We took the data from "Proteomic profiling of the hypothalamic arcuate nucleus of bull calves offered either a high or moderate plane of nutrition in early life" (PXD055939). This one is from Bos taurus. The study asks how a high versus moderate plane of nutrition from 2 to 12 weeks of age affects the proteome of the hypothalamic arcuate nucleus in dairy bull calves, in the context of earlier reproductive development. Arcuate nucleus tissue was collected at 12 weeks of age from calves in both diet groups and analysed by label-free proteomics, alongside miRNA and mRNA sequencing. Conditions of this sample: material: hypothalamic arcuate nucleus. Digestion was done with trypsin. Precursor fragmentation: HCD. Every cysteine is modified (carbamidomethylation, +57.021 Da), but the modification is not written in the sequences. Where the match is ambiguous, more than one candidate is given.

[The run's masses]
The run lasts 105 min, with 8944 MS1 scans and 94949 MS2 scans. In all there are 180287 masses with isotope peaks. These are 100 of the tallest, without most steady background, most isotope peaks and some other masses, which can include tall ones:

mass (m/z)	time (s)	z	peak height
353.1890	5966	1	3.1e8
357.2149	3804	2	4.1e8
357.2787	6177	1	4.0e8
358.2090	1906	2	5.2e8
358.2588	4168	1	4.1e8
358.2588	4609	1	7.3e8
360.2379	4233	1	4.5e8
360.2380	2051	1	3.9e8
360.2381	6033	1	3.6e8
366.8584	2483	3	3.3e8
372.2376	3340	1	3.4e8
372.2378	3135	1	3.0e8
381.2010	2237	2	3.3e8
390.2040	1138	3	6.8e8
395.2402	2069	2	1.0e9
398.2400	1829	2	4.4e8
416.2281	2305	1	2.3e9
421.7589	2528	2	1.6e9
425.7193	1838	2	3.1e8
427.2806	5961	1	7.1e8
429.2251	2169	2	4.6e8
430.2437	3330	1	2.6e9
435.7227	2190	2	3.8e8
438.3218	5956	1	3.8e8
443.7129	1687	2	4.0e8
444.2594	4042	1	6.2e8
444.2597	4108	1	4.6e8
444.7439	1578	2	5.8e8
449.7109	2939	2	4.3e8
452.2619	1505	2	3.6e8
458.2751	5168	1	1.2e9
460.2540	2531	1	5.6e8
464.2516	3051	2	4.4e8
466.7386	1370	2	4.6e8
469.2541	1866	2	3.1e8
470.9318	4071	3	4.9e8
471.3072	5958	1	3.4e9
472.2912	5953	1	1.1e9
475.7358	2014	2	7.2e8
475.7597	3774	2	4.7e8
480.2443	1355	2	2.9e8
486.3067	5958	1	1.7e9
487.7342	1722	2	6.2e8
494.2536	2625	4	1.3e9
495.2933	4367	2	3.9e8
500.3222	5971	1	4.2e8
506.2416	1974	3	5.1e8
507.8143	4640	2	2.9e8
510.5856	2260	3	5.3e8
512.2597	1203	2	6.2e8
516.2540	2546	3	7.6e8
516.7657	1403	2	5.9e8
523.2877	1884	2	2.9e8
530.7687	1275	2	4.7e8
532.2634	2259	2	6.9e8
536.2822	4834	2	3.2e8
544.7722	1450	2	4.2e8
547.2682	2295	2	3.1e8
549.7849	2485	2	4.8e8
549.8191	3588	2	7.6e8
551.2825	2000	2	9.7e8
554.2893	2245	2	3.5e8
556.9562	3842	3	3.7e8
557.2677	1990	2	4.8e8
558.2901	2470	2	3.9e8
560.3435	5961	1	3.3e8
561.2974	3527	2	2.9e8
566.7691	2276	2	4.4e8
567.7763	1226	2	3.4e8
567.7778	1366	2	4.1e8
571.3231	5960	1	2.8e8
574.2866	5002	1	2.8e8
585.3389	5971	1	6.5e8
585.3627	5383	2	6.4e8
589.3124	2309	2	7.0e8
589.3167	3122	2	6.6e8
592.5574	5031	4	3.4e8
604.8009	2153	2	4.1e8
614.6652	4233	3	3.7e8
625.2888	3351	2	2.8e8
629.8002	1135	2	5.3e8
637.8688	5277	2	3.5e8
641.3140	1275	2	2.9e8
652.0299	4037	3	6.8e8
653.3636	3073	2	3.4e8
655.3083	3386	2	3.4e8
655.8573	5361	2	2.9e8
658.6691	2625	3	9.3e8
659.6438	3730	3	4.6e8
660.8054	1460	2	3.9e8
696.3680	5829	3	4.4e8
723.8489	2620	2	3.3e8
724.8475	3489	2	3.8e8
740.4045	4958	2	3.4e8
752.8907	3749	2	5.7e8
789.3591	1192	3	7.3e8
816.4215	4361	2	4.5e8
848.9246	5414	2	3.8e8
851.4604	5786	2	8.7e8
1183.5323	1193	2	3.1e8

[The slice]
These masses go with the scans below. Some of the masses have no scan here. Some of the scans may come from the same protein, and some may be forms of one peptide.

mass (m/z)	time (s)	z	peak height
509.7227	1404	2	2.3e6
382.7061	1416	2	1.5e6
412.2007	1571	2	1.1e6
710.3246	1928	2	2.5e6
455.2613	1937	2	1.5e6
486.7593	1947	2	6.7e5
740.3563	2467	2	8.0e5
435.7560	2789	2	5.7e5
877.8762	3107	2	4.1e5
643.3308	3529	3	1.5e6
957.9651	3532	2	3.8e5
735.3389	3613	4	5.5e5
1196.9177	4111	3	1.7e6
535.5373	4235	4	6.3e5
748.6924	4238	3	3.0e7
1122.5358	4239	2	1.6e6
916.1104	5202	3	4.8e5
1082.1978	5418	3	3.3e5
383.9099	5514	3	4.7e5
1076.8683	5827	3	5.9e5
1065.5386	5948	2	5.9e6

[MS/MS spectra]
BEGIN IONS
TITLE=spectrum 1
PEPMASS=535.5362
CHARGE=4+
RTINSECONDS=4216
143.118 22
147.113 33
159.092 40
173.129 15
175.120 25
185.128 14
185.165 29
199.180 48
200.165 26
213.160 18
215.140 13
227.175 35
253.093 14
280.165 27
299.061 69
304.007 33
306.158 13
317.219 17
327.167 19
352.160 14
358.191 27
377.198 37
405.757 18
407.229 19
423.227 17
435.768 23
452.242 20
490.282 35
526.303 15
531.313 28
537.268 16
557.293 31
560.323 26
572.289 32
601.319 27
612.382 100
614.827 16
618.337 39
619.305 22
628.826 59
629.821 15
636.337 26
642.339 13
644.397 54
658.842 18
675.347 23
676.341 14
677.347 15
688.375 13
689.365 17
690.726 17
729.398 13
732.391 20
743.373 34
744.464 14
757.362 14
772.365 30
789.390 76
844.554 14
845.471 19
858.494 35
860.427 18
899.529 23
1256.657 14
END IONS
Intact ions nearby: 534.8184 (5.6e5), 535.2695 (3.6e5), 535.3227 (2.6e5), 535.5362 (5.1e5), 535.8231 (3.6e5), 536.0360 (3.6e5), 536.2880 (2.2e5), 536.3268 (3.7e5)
Peak identities: 175.12: y1; 253.09: b2; 306.16: y2; 352.16: b3; 377.20: y3; 490.28: y4; 572.29: b9++; 601.32: y5-NH3; 618.34: y5; 628.83: b10++; 677.35: b11++; 689.37: y6; 1256.66: b10
Likeliest peptide: DHVYLQLHHLPPAQLAMR - high, 99%
Source protein: Succinate dehydrogenase [ubiquinone] flavoprotein subunit, mitochondrial (SDHA, P31039)

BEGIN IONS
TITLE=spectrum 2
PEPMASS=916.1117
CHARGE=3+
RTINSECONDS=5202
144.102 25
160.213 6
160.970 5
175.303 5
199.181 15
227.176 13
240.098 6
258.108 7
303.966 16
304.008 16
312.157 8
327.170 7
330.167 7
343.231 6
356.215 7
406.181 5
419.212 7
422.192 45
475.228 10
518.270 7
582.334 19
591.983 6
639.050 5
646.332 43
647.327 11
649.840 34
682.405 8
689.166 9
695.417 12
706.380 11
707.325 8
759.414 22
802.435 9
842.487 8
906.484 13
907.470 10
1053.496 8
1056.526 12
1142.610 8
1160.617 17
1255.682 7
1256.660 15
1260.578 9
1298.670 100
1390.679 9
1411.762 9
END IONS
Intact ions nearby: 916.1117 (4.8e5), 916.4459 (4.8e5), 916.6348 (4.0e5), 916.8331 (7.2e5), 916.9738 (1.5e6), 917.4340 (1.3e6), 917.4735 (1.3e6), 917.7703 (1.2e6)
Peak identities: 199.18: a2; 227.18: b2; 312.16: internal LES-H2O; 330.17: internal LES; 356.22: b3; 419.21: y3; 518.27: y4; 582.33: y6-CH4SO; 646.33: y6; 695.42: y7-CH4SO; 759.41: y7; 842.49: y8-CH4SO; 906.48: y8; 1260.58: y21++
Likeliest peptide: LLESLQENHFQEDEQFLGAVM[Oxidation]PR - fairly high, 90%
Source protein: Selenide, water dikinase 1 (SEPHS1, Q0VC82)

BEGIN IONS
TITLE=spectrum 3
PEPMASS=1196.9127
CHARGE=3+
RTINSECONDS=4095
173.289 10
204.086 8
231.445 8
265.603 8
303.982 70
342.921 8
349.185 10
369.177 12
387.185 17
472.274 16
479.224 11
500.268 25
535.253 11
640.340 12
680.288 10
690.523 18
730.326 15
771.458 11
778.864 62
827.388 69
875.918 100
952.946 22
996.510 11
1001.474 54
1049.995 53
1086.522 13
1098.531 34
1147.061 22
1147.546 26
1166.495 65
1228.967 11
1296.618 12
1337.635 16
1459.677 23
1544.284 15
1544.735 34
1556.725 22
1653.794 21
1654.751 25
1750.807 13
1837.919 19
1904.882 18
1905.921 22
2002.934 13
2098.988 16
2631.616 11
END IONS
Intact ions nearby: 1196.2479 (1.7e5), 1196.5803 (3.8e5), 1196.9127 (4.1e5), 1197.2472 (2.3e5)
Peak identities: none
Likeliest peptide: unassigned

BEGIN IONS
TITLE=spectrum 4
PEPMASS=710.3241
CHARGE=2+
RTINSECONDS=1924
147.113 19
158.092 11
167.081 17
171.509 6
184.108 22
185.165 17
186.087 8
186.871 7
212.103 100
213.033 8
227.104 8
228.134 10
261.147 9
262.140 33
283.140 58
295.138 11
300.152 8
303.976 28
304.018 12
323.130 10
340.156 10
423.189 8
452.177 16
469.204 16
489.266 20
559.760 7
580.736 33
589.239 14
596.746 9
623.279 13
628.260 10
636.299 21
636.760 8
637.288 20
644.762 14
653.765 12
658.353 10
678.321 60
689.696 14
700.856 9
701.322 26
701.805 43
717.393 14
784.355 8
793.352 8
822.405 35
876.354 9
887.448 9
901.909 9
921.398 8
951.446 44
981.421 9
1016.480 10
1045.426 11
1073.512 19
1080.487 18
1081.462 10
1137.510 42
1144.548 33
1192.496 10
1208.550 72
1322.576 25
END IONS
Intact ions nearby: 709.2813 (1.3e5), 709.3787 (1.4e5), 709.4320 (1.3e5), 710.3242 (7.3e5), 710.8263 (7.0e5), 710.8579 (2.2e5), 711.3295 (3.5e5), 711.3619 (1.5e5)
Peak identities: 147.11: y1; 158.09: internal NA-CO; 184.11: a2; 186.09: internal NA; 212.10: b2; 228.13: internal NL; 262.14: y2; 283.14: b3; 452.18: b5-NH3; 469.20: b5; 489.27: y4; 636.30: y5; 678.32: p-CH4SO++; 701.32: p-H2O++; 701.81: p-NH3++; 784.36: b8; 822.41: y7; 887.45: y8-CH4SO; 951.45: y8; 981.42: b10-CH4SO; 1045.43: b10; 1073.51: y10-CH4SO; 1080.49: y9; 1137.51: y10; 1144.55: y11-CH4SO; 1208.55: y11
Likeliest peptide: PNAGEESVM[Oxidation]NLDK - high, 99%
Source protein: Succinate dehydrogenase [ubiquinone] flavoprotein subunit, mitochondrial (SDHA, P31039)

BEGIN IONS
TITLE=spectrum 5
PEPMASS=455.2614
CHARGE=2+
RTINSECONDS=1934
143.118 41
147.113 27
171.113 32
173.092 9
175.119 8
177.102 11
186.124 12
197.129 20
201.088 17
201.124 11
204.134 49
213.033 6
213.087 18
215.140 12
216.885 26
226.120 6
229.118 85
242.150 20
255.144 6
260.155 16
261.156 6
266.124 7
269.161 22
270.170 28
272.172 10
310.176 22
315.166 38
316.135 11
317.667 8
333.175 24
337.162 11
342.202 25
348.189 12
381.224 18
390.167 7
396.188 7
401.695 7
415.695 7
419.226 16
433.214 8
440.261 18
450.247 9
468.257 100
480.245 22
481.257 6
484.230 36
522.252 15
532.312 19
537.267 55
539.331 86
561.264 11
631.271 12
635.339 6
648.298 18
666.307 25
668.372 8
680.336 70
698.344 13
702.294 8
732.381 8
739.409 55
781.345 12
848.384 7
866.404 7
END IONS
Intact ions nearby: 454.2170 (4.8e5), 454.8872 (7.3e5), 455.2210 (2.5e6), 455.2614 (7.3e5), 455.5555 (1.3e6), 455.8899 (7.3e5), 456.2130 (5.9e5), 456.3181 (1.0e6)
Peak identities: 143.12: a2; 171.11: b2; 175.12: y1; 242.15: b3; 255.14: y2-NH3; 270.17: y5++; 272.17: y2; 539.33: y5; 668.37: y6; 739.41: y7
Likeliest peptide: AVAEPAVPR - high, 99%
Source protein: NCK interacting protein with SH3 domain (NCKIPSD, A0AAA9SB48)
Probably mixed in: ELRSPDEGFEGK, 3+, precursor 455.22. Ions: 147.11: y1; 204.13: y2; 333.18: y3; 480.25: y4; 537.27: y5; 666.31: y6; 698.34: b6

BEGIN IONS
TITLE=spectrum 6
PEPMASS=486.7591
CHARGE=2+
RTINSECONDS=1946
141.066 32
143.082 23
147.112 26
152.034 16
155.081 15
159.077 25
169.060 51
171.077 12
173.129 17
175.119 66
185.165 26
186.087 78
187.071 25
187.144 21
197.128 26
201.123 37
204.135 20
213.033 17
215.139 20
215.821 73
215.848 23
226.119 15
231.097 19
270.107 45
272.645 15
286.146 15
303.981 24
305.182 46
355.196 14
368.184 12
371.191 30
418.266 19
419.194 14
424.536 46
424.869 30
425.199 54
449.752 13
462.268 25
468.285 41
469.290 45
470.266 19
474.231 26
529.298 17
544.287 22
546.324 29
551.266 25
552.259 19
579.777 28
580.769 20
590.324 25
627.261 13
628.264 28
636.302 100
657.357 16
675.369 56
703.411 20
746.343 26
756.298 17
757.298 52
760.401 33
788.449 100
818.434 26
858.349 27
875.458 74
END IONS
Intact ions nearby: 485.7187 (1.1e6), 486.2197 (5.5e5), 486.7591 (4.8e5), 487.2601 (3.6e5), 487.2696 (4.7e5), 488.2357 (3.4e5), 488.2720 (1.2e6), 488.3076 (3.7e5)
Peak identities: 155.08: b2; 175.12: y1; 270.11: b3; 462.27: y4; 590.32: y5; 703.41: y6; 818.43: y7; 875.46: y8
Likeliest peptide: PGDLQLSSR - fairly high, 90%
Source protein: Modulator of VRAC current 1 (MLC1, A0AAA9TA82)

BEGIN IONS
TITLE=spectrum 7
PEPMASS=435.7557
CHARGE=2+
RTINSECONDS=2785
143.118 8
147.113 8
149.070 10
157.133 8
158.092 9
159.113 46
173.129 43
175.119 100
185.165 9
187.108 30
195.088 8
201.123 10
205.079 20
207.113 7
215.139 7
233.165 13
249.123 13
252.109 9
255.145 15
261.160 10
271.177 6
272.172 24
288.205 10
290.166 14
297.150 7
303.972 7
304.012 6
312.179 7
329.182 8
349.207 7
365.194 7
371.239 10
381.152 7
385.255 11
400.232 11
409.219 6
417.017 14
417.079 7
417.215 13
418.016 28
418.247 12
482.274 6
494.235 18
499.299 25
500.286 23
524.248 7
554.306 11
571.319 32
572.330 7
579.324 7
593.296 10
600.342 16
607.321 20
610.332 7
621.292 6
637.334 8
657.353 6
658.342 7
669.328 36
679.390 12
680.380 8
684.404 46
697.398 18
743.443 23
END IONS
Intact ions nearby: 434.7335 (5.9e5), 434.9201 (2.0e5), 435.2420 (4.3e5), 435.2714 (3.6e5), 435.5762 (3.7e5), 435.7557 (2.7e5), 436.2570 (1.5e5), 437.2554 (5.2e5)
Peak identities: 158.09: y1-NH3; 159.11: a2; 175.12: y1; 187.11: b2; 255.15: y2-NH3; 272.17: y2; 371.24: y3; 482.27: y4-H2O; 500.29: y4; 571.32: y5; 684.40: y6
Likeliest peptide: SVLAEVPR - high, 99%
Source protein: Copine-7 (CPNE7, F1MZS0)
Probably mixed in: LEGHGLPTNLPR, 3+, precursor 435.24. Ions: 385.26: y3; 494.24: b5; 499.30: y4; 600.34: y5; 607.32: b6; 697.40: y6

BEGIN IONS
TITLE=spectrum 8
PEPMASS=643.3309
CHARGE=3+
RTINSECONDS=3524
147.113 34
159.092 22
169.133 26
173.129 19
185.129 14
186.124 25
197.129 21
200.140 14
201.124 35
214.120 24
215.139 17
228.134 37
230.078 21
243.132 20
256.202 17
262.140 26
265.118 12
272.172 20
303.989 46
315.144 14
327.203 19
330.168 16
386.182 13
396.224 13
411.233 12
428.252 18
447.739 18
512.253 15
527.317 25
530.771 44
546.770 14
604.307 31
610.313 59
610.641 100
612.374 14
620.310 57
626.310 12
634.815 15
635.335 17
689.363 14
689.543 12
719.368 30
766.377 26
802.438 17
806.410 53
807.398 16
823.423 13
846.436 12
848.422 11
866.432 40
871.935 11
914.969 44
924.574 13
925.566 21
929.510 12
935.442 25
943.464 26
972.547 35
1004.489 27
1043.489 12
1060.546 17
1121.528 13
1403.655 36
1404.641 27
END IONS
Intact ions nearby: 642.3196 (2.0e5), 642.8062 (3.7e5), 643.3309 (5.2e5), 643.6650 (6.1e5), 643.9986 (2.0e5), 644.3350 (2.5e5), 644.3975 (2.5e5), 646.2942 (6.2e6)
Peak identities: 147.11: y1; 169.13: a2; 197.13: b2; 262.14: y2; 610.31: y17+++; 620.31: y5; 719.37: y6; 766.38: y14++; 806.41: y7; 866.43: y16++; 914.97: y17++; 935.44: y8; 1121.53: y10; 1403.66: y13
Likeliest peptide: VPSIKPNAGEESVMNLDK - high, 99%
Source protein: Succinate dehydrogenase [ubiquinone] flavoprotein subunit, mitochondrial (SDHA, P31039)

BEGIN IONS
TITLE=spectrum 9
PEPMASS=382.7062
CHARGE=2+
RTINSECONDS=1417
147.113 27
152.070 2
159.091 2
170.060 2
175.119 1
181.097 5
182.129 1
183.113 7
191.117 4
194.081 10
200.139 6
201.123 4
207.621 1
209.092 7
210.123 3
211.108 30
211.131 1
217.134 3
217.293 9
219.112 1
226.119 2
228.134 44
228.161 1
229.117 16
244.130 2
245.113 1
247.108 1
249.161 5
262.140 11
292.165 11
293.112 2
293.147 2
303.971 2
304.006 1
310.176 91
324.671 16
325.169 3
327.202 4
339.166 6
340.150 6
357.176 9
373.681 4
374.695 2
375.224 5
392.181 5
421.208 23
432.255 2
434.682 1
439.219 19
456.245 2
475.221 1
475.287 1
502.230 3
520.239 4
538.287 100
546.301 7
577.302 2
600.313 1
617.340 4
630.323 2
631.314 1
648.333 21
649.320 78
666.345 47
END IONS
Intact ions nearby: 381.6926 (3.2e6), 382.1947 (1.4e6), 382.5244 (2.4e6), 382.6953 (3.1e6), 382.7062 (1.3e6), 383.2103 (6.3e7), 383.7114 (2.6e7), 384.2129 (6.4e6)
Peak identities: 175.12: y1; 191.12: a2; 219.11: b2; 432.26: y4; 546.30: y5; 600.31: y6-NH3; 617.34: y6
Likeliest peptide: FANGSIR - fairly high, 90%
Source protein: Succinate dehydrogenase [ubiquinone] flavoprotein subunit, mitochondrial (SDHA, P31039)

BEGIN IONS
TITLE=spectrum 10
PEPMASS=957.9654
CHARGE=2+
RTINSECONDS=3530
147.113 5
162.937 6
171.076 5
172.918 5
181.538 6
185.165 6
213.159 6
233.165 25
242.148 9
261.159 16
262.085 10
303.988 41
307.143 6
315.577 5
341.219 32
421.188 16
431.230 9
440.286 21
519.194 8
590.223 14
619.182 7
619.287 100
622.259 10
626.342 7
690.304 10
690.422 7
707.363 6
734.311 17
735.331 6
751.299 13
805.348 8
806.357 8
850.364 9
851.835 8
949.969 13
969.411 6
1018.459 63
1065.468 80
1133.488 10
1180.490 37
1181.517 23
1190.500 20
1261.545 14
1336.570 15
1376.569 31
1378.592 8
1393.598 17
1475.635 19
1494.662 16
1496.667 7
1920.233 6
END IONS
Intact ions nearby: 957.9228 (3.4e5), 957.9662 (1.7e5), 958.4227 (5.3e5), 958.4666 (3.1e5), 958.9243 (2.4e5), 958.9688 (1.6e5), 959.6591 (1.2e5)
Peak identities: 185.17: a2; 213.16: b2; 341.22: b3; 440.29: b4; 622.26: y5; 751.30: y6; 850.36: y7; 1018.46: y9; 1133.49: y10; 1190.50: y11; 1261.55: y12; 1376.57: y13; 1475.64: y14
Likeliest peptide: VLQVVDAGDPAVEACESR - high, 99%
Source protein: Transcription factor 25 (TCF25, F1MYH7)
Probably mixed in: FLCTGGVDPYADPNTCK, 2+, precursor 957.92. Ions: 147.11: y1; 261.16: b2; 307.14: y2; 421.19: b3; 619.29: y5; 734.31: y6; 805.35: y7; 1065.47: y9; 1180.49: y10; 1181.52: b11; 1336.57: y12; 1393.60: b13

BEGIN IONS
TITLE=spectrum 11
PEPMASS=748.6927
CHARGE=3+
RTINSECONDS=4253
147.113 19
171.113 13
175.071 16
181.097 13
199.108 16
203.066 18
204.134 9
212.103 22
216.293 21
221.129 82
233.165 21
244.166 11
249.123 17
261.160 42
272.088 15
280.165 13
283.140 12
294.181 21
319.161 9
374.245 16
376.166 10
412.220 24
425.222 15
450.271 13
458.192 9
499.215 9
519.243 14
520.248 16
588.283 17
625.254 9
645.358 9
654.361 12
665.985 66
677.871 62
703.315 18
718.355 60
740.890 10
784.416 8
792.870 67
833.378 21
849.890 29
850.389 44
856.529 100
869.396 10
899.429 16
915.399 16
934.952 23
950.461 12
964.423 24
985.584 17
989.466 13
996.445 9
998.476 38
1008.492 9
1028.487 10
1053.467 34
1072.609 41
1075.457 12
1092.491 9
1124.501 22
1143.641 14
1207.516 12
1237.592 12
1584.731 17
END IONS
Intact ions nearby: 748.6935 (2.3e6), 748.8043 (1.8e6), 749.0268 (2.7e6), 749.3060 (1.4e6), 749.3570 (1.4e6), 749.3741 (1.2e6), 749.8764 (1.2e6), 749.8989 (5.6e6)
Peak identities: 147.11: y1; 221.13: a2; 249.12: b2; 319.16: y3; 412.22: internal PTVN; 519.24: y5; 665.99: y19+++; 792.87: y15++; 849.89: y16++; 850.39: y16++ M+1; 899.43: y17++; 915.40: y8; 989.47: y19-H2O++; 998.48: y19++; 1028.49: y9; 1584.73: y15
Likeliest peptide: TFPTVNPSTGDVICHVAEGDK - fairly high, 90%
Source protein: Aldehyde dehydrogenase, mitochondrial (ALDH2, P20000)
Probably mixed in: LFLAGYDPTPTM[Oxidation]R, 2+, precursor 749.37. Ions: 261.16: b2; 374.25: b3; 718.36: y6; 833.38: y7; 996.45: y8; 1053.47: y9; 1124.50: y10; 1237.59: y11

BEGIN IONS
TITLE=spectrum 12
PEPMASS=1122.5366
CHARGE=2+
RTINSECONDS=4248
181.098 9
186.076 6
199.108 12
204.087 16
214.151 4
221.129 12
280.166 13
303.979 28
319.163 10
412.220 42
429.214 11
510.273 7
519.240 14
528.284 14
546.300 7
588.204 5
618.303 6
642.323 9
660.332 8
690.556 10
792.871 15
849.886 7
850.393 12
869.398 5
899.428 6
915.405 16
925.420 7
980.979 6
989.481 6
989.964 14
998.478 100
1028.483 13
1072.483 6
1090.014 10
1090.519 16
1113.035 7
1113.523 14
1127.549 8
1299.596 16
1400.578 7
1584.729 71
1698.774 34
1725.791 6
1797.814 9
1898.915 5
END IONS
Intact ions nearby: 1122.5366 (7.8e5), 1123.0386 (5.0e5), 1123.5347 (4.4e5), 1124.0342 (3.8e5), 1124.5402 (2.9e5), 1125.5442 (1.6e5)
Same neutral mass as scan 11, in a different charge state and at about the same time. The peaks in common include that scan's y5, y8, y9, y15, y15++, y16++, y17++ and y19++.
Peak identities: 181.10: internal PT-H2O; 199.11: internal PT; 221.13: a2; 319.16: y3; 412.22: internal PTVN; 429.21: b4-H2O; 519.24: y5; 528.28: b5-H2O; 546.30: b5; 618.30: y6; 642.32: b6-H2O; 660.33: b6; 792.87: y15++; 849.89: y16++; 850.39: y16++ M+1; 899.43: y17++; 915.41: y8; 989.48: y19-H2O++; 989.96: y19-NH3++; 998.48: y19++; 1028.48: y9; 1113.52: p-H2O++; 1127.55: y10; 1299.60: y12; 1584.73: y15; 1698.77: y16; 1797.81: y17; 1898.92: y18
Likeliest peptide: TFPTVNPSTGDVICHVAEGDK - high, 99%
Source protein: Aldehyde dehydrogenase, mitochondrial (ALDH2, P20000)

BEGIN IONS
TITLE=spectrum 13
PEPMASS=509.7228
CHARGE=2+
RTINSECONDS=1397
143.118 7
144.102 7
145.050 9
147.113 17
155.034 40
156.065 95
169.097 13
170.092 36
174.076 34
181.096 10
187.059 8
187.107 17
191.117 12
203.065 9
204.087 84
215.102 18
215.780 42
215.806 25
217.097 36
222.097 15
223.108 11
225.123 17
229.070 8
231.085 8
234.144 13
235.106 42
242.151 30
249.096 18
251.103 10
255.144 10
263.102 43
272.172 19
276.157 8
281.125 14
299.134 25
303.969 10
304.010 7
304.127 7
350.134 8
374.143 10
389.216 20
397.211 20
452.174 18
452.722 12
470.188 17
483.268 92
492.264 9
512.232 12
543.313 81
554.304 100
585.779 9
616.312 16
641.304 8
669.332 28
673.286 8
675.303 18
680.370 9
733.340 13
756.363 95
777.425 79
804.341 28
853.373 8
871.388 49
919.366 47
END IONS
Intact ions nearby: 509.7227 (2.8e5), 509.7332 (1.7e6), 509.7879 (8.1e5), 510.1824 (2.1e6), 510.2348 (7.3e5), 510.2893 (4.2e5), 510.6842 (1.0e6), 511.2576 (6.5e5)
Peak identities: 147.11: y1; 187.11: a2; 215.10: b2; 234.14: y2; 397.21: y3; 512.23: y4; 675.30: y5; 804.34: y6; 919.37: y7
Likeliest peptide: VDEYDYSK - fairly high, 90%
Source protein: Succinate dehydrogenase [ubiquinone] flavoprotein subunit, mitochondrial (SDHA, P31039)

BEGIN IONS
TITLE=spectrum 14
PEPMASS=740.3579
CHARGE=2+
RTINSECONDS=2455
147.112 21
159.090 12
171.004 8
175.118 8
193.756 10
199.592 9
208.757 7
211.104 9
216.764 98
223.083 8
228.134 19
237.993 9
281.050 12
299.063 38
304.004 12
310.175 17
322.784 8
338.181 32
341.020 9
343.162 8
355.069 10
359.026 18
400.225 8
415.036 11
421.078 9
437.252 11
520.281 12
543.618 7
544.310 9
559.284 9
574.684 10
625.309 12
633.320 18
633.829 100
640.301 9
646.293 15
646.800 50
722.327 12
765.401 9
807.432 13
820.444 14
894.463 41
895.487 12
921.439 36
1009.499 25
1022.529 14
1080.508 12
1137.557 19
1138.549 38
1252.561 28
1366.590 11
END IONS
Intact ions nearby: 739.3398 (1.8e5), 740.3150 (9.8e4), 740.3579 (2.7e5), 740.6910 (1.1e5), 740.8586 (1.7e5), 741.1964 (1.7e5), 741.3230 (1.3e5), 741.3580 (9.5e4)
Peak identities: 175.12: y1; 211.10: b2-NH3; 228.13: b2; 338.18: y2; 343.16: b3; 437.25: y3; 807.43: y6; 894.46: y7; 1022.53: y8; 1137.56: y9; 1252.56: y10
Likeliest peptide: INDDQSEQLVYR - high, 99%
Source protein: Copine-7 (CPNE7, F1MZS0)

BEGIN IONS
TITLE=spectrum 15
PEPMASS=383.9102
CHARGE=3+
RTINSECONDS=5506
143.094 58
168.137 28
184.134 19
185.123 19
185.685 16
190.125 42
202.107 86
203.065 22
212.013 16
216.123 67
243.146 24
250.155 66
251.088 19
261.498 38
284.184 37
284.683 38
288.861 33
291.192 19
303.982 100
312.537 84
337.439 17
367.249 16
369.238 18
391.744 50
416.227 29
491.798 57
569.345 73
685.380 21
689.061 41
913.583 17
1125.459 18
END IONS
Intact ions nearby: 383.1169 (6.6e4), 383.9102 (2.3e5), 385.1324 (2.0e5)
Peak identities: none
Likeliest peptide: not identified

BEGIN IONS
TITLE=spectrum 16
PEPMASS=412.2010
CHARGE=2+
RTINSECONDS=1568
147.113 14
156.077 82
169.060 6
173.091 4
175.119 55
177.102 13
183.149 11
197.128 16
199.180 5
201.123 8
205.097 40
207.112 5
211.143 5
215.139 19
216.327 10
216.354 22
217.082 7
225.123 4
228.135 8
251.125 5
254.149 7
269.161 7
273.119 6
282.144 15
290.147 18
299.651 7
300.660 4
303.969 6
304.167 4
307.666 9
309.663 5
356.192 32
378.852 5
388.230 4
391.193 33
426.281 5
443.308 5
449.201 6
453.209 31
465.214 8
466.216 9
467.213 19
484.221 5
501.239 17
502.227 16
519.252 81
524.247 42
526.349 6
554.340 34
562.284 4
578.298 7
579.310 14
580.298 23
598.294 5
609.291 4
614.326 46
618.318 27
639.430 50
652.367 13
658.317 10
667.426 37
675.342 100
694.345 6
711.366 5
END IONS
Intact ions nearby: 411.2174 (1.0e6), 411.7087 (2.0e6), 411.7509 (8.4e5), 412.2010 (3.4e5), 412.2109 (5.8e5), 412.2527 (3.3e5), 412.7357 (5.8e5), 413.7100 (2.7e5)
Peak identities: 169.06: b2-H2O; 175.12: y1; 273.12: y2-NH3; 282.14: b3-H2O; 290.15: y2; 453.21: y3; 524.25: y4; 694.35: y6
Likeliest peptide: EGLAYDR - high, 98%
Source protein: Modulator of VRAC current 1 (MLC1, A0AAA9TA82)

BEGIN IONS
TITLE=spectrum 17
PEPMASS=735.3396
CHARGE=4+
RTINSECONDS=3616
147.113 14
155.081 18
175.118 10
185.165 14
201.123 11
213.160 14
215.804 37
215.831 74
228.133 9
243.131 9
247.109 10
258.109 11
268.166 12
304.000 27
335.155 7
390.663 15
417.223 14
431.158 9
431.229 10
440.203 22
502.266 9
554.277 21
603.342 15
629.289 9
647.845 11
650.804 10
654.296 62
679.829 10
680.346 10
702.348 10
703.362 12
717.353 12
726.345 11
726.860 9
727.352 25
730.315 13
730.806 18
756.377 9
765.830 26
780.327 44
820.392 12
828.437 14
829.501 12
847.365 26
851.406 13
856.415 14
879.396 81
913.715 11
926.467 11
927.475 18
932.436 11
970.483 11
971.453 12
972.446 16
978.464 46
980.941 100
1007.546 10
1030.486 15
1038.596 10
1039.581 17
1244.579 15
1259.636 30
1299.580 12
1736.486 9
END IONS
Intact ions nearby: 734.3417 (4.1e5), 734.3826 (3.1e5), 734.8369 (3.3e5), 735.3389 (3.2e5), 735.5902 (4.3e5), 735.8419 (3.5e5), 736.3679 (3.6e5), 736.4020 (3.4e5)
Peak identities: 155.08: internal PG; 175.12: y1; 228.13: internal QV; 258.11: internal GEA; 268.17: internal PGL; 390.66: b7++; 417.22: y4; 431.23: internal PGLY; 440.20: b8++; 502.27: internal PGLYA; 554.28: y5; 654.30: y19+++; 730.32: y14++; 765.83: y15++; 780.33: b7; 820.39: b15++; 847.37: y16++; 851.41: a8; 879.40: b8; 971.45: y9; 972.45: y19-NH3++; 978.46: b9; 980.94: y19++; 1030.49: y20++; 1299.58: y13
Likeliest peptide: HVN[Deamidated]GQDQVVPGLYACGEAACASVHGANR - medium, 75% or anything else - very low, 25%
Source protein: a variant or close relative of Succinate dehydrogenase [ubiquinone] flavoprotein subunit, mitochondrial (SDHA, P31039), if the peptide is right

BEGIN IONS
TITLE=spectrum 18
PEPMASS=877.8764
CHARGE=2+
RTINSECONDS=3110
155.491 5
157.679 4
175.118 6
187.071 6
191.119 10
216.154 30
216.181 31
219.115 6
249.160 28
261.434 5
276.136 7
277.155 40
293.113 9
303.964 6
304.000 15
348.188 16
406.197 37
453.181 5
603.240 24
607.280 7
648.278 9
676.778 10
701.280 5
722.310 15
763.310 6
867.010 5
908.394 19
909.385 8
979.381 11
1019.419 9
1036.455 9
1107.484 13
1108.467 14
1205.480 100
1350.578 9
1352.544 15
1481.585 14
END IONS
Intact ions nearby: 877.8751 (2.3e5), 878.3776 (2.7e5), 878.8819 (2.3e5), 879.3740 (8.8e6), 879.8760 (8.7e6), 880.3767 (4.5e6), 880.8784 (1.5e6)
Peak identities: 191.12: a2; 219.12: b2; 276.14: b3; 348.19: y3; 607.28: y5; 701.28: b7-H2O; 722.31: y6; 908.39: y7; 1019.42: y8-NH3; 1036.46: y8; 1107.48: y9; 1350.58: y11
Likeliest peptide: AFGEDQAQWDCVNSK - high, 99%
Source protein: Copine-7 (CPNE7, F1MZS0)

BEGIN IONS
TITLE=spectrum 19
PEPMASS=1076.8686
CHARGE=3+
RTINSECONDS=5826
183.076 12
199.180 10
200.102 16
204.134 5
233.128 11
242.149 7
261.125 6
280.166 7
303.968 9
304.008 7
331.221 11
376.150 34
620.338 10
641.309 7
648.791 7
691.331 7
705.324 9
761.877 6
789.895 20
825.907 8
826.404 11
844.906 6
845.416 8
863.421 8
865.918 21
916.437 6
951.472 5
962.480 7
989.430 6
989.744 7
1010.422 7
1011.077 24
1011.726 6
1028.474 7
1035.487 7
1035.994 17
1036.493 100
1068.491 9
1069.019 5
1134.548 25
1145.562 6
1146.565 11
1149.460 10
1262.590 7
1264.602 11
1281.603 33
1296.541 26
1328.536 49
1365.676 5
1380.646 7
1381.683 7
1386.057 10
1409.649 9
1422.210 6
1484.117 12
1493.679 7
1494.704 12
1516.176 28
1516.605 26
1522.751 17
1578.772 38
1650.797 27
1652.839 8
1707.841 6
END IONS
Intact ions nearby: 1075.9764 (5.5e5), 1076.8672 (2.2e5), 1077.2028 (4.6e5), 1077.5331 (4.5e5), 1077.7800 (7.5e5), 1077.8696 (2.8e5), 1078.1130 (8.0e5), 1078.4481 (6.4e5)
Peak identities: 199.18: a2; 200.10: internal GAA; 620.34: y6; 641.31: y12++; 705.32: b14++; 761.88: b15++; 789.90: y15++; 825.91: b16++; 826.40: b16++ M+1; 844.91: y16-H2O++; 845.42: y8-H2O; 863.42: y8; 865.92: b17-NH3++; 916.44: b18-NH3++; 962.48: y9; 1134.55: y11; 1262.59: b13; 1264.60: y12-NH3; 1281.60: y12; 1409.65: b14; 1522.75: b15; 1578.77: y15; 1650.80: b16
Likeliest peptide: LLCGGGAAADRGYFIQPTVFGDVQDGMTIAK - fairly high, 90%
Source protein: Aldehyde dehydrogenase, mitochondrial (ALDH2, P20000)

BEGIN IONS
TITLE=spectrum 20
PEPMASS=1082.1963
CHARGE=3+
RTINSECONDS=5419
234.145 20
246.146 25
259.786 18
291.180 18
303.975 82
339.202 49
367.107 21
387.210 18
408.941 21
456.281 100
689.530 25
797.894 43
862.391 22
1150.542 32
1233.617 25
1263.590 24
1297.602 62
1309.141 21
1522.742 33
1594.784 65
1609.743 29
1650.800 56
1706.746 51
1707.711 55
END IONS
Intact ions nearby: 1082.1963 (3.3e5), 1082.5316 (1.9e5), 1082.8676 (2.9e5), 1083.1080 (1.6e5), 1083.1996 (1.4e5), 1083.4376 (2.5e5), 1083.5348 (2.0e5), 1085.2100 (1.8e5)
Compared with scan 19, this peptide measures about 15.98 Da heavier. The peaks in common include that scan's b15 and b16. Moved by the same mass, divided by the ion's charge: scan 19's y11 to 1150.54, y12 to 1297.60, y15 to 1594.78, y15++ to 797.89.
Peak identities: 339.20: internal IQP; 387.21: b3; 797.89: y15++; 862.39: y8-NH3; 1150.54: y11; 1233.62: y12-CH4SO; 1297.60: y12; 1522.74: b15; 1594.78: y15; 1650.80: b16
Likeliest peptide: LLCGGGAAADRGYFIQPTVFGDVQDGM[Oxidation]TIAK - low, 60% or anything else - low, 40%
Source protein: Aldehyde dehydrogenase, mitochondrial (ALDH2, P20000), if the peptide is right

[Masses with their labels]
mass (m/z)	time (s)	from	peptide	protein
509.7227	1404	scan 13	VDEYDYSK	SDHA
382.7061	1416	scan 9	FANGSIR	SDHA
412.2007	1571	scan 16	EGLAYDR	MLC1
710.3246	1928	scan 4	PNAGEESVM[Oxidation]NLDK	SDHA
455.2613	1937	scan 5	AVAEPAVPR	NCKIPSD
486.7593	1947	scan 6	PGDLQLSSR	MLC1
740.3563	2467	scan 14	INDDQSEQLVYR	CPNE7
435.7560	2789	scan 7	SVLAEVPR	CPNE7
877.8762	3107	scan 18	AFGEDQAQWDCVNSK	CPNE7
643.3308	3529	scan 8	VPSIKPNAGEESVMNLDK	SDHA
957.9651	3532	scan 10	VLQVVDAGDPAVEACESR	TCF25
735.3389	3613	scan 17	HVN[Deamidated]GQDQVVPGLYACGEAACASVHGANR (uncertain)	a variant or close relative of SDHA, if the peptide is right
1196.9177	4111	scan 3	unknown	-
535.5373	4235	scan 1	DHVYLQLHHLPPAQLAMR	SDHA
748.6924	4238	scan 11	TFPTVNPSTGDVICHVAEGDK	ALDH2
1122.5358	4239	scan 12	TFPTVNPSTGDVICHVAEGDK	ALDH2
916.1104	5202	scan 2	LLESLQENHFQEDEQFLGAVM[Oxidation]PR	SEPHS1
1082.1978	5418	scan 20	LLCGGGAAADRGYFIQPTVFGDVQDGM[Oxidation]TIAK (uncertain)	ALDH2, if the peptide is right
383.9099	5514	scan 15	unknown	-
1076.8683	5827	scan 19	LLCGGGAAADRGYFIQPTVFGDVQDGMTIAK	ALDH2
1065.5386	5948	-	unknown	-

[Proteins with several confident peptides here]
- Scans 1, 4, 8, 9 and 13: 5 peptides of Succinate dehydrogenase [ubiquinone] flavoprotein subunit, mitochondrial (SDHA, P31039). These scans cover residues 363-380, 482-499, 502-508 and 602-609 of its 665 residues. Scan 17 may belong here too.
- Scans 6 and 16: 2 peptides of Modulator of VRAC current 1 (MLC1, A0AAA9TA82). These scans cover residues 9-15 and 35-43 of its 404 residues.
- Scans 7, 14 and 18: 3 peptides of Copine-7 (CPNE7, F1MZS0). These scans cover residues 184-195, 255-269 and 522-529 of its 549 residues.
- Scans 11, 12 and 19: 2 peptides of Aldehyde dehydrogenase, mitochondrial (ALDH2, P20000). These scans cover residues 56-76 and 387-417 of its 520 residues. Scan 20 may belong here too.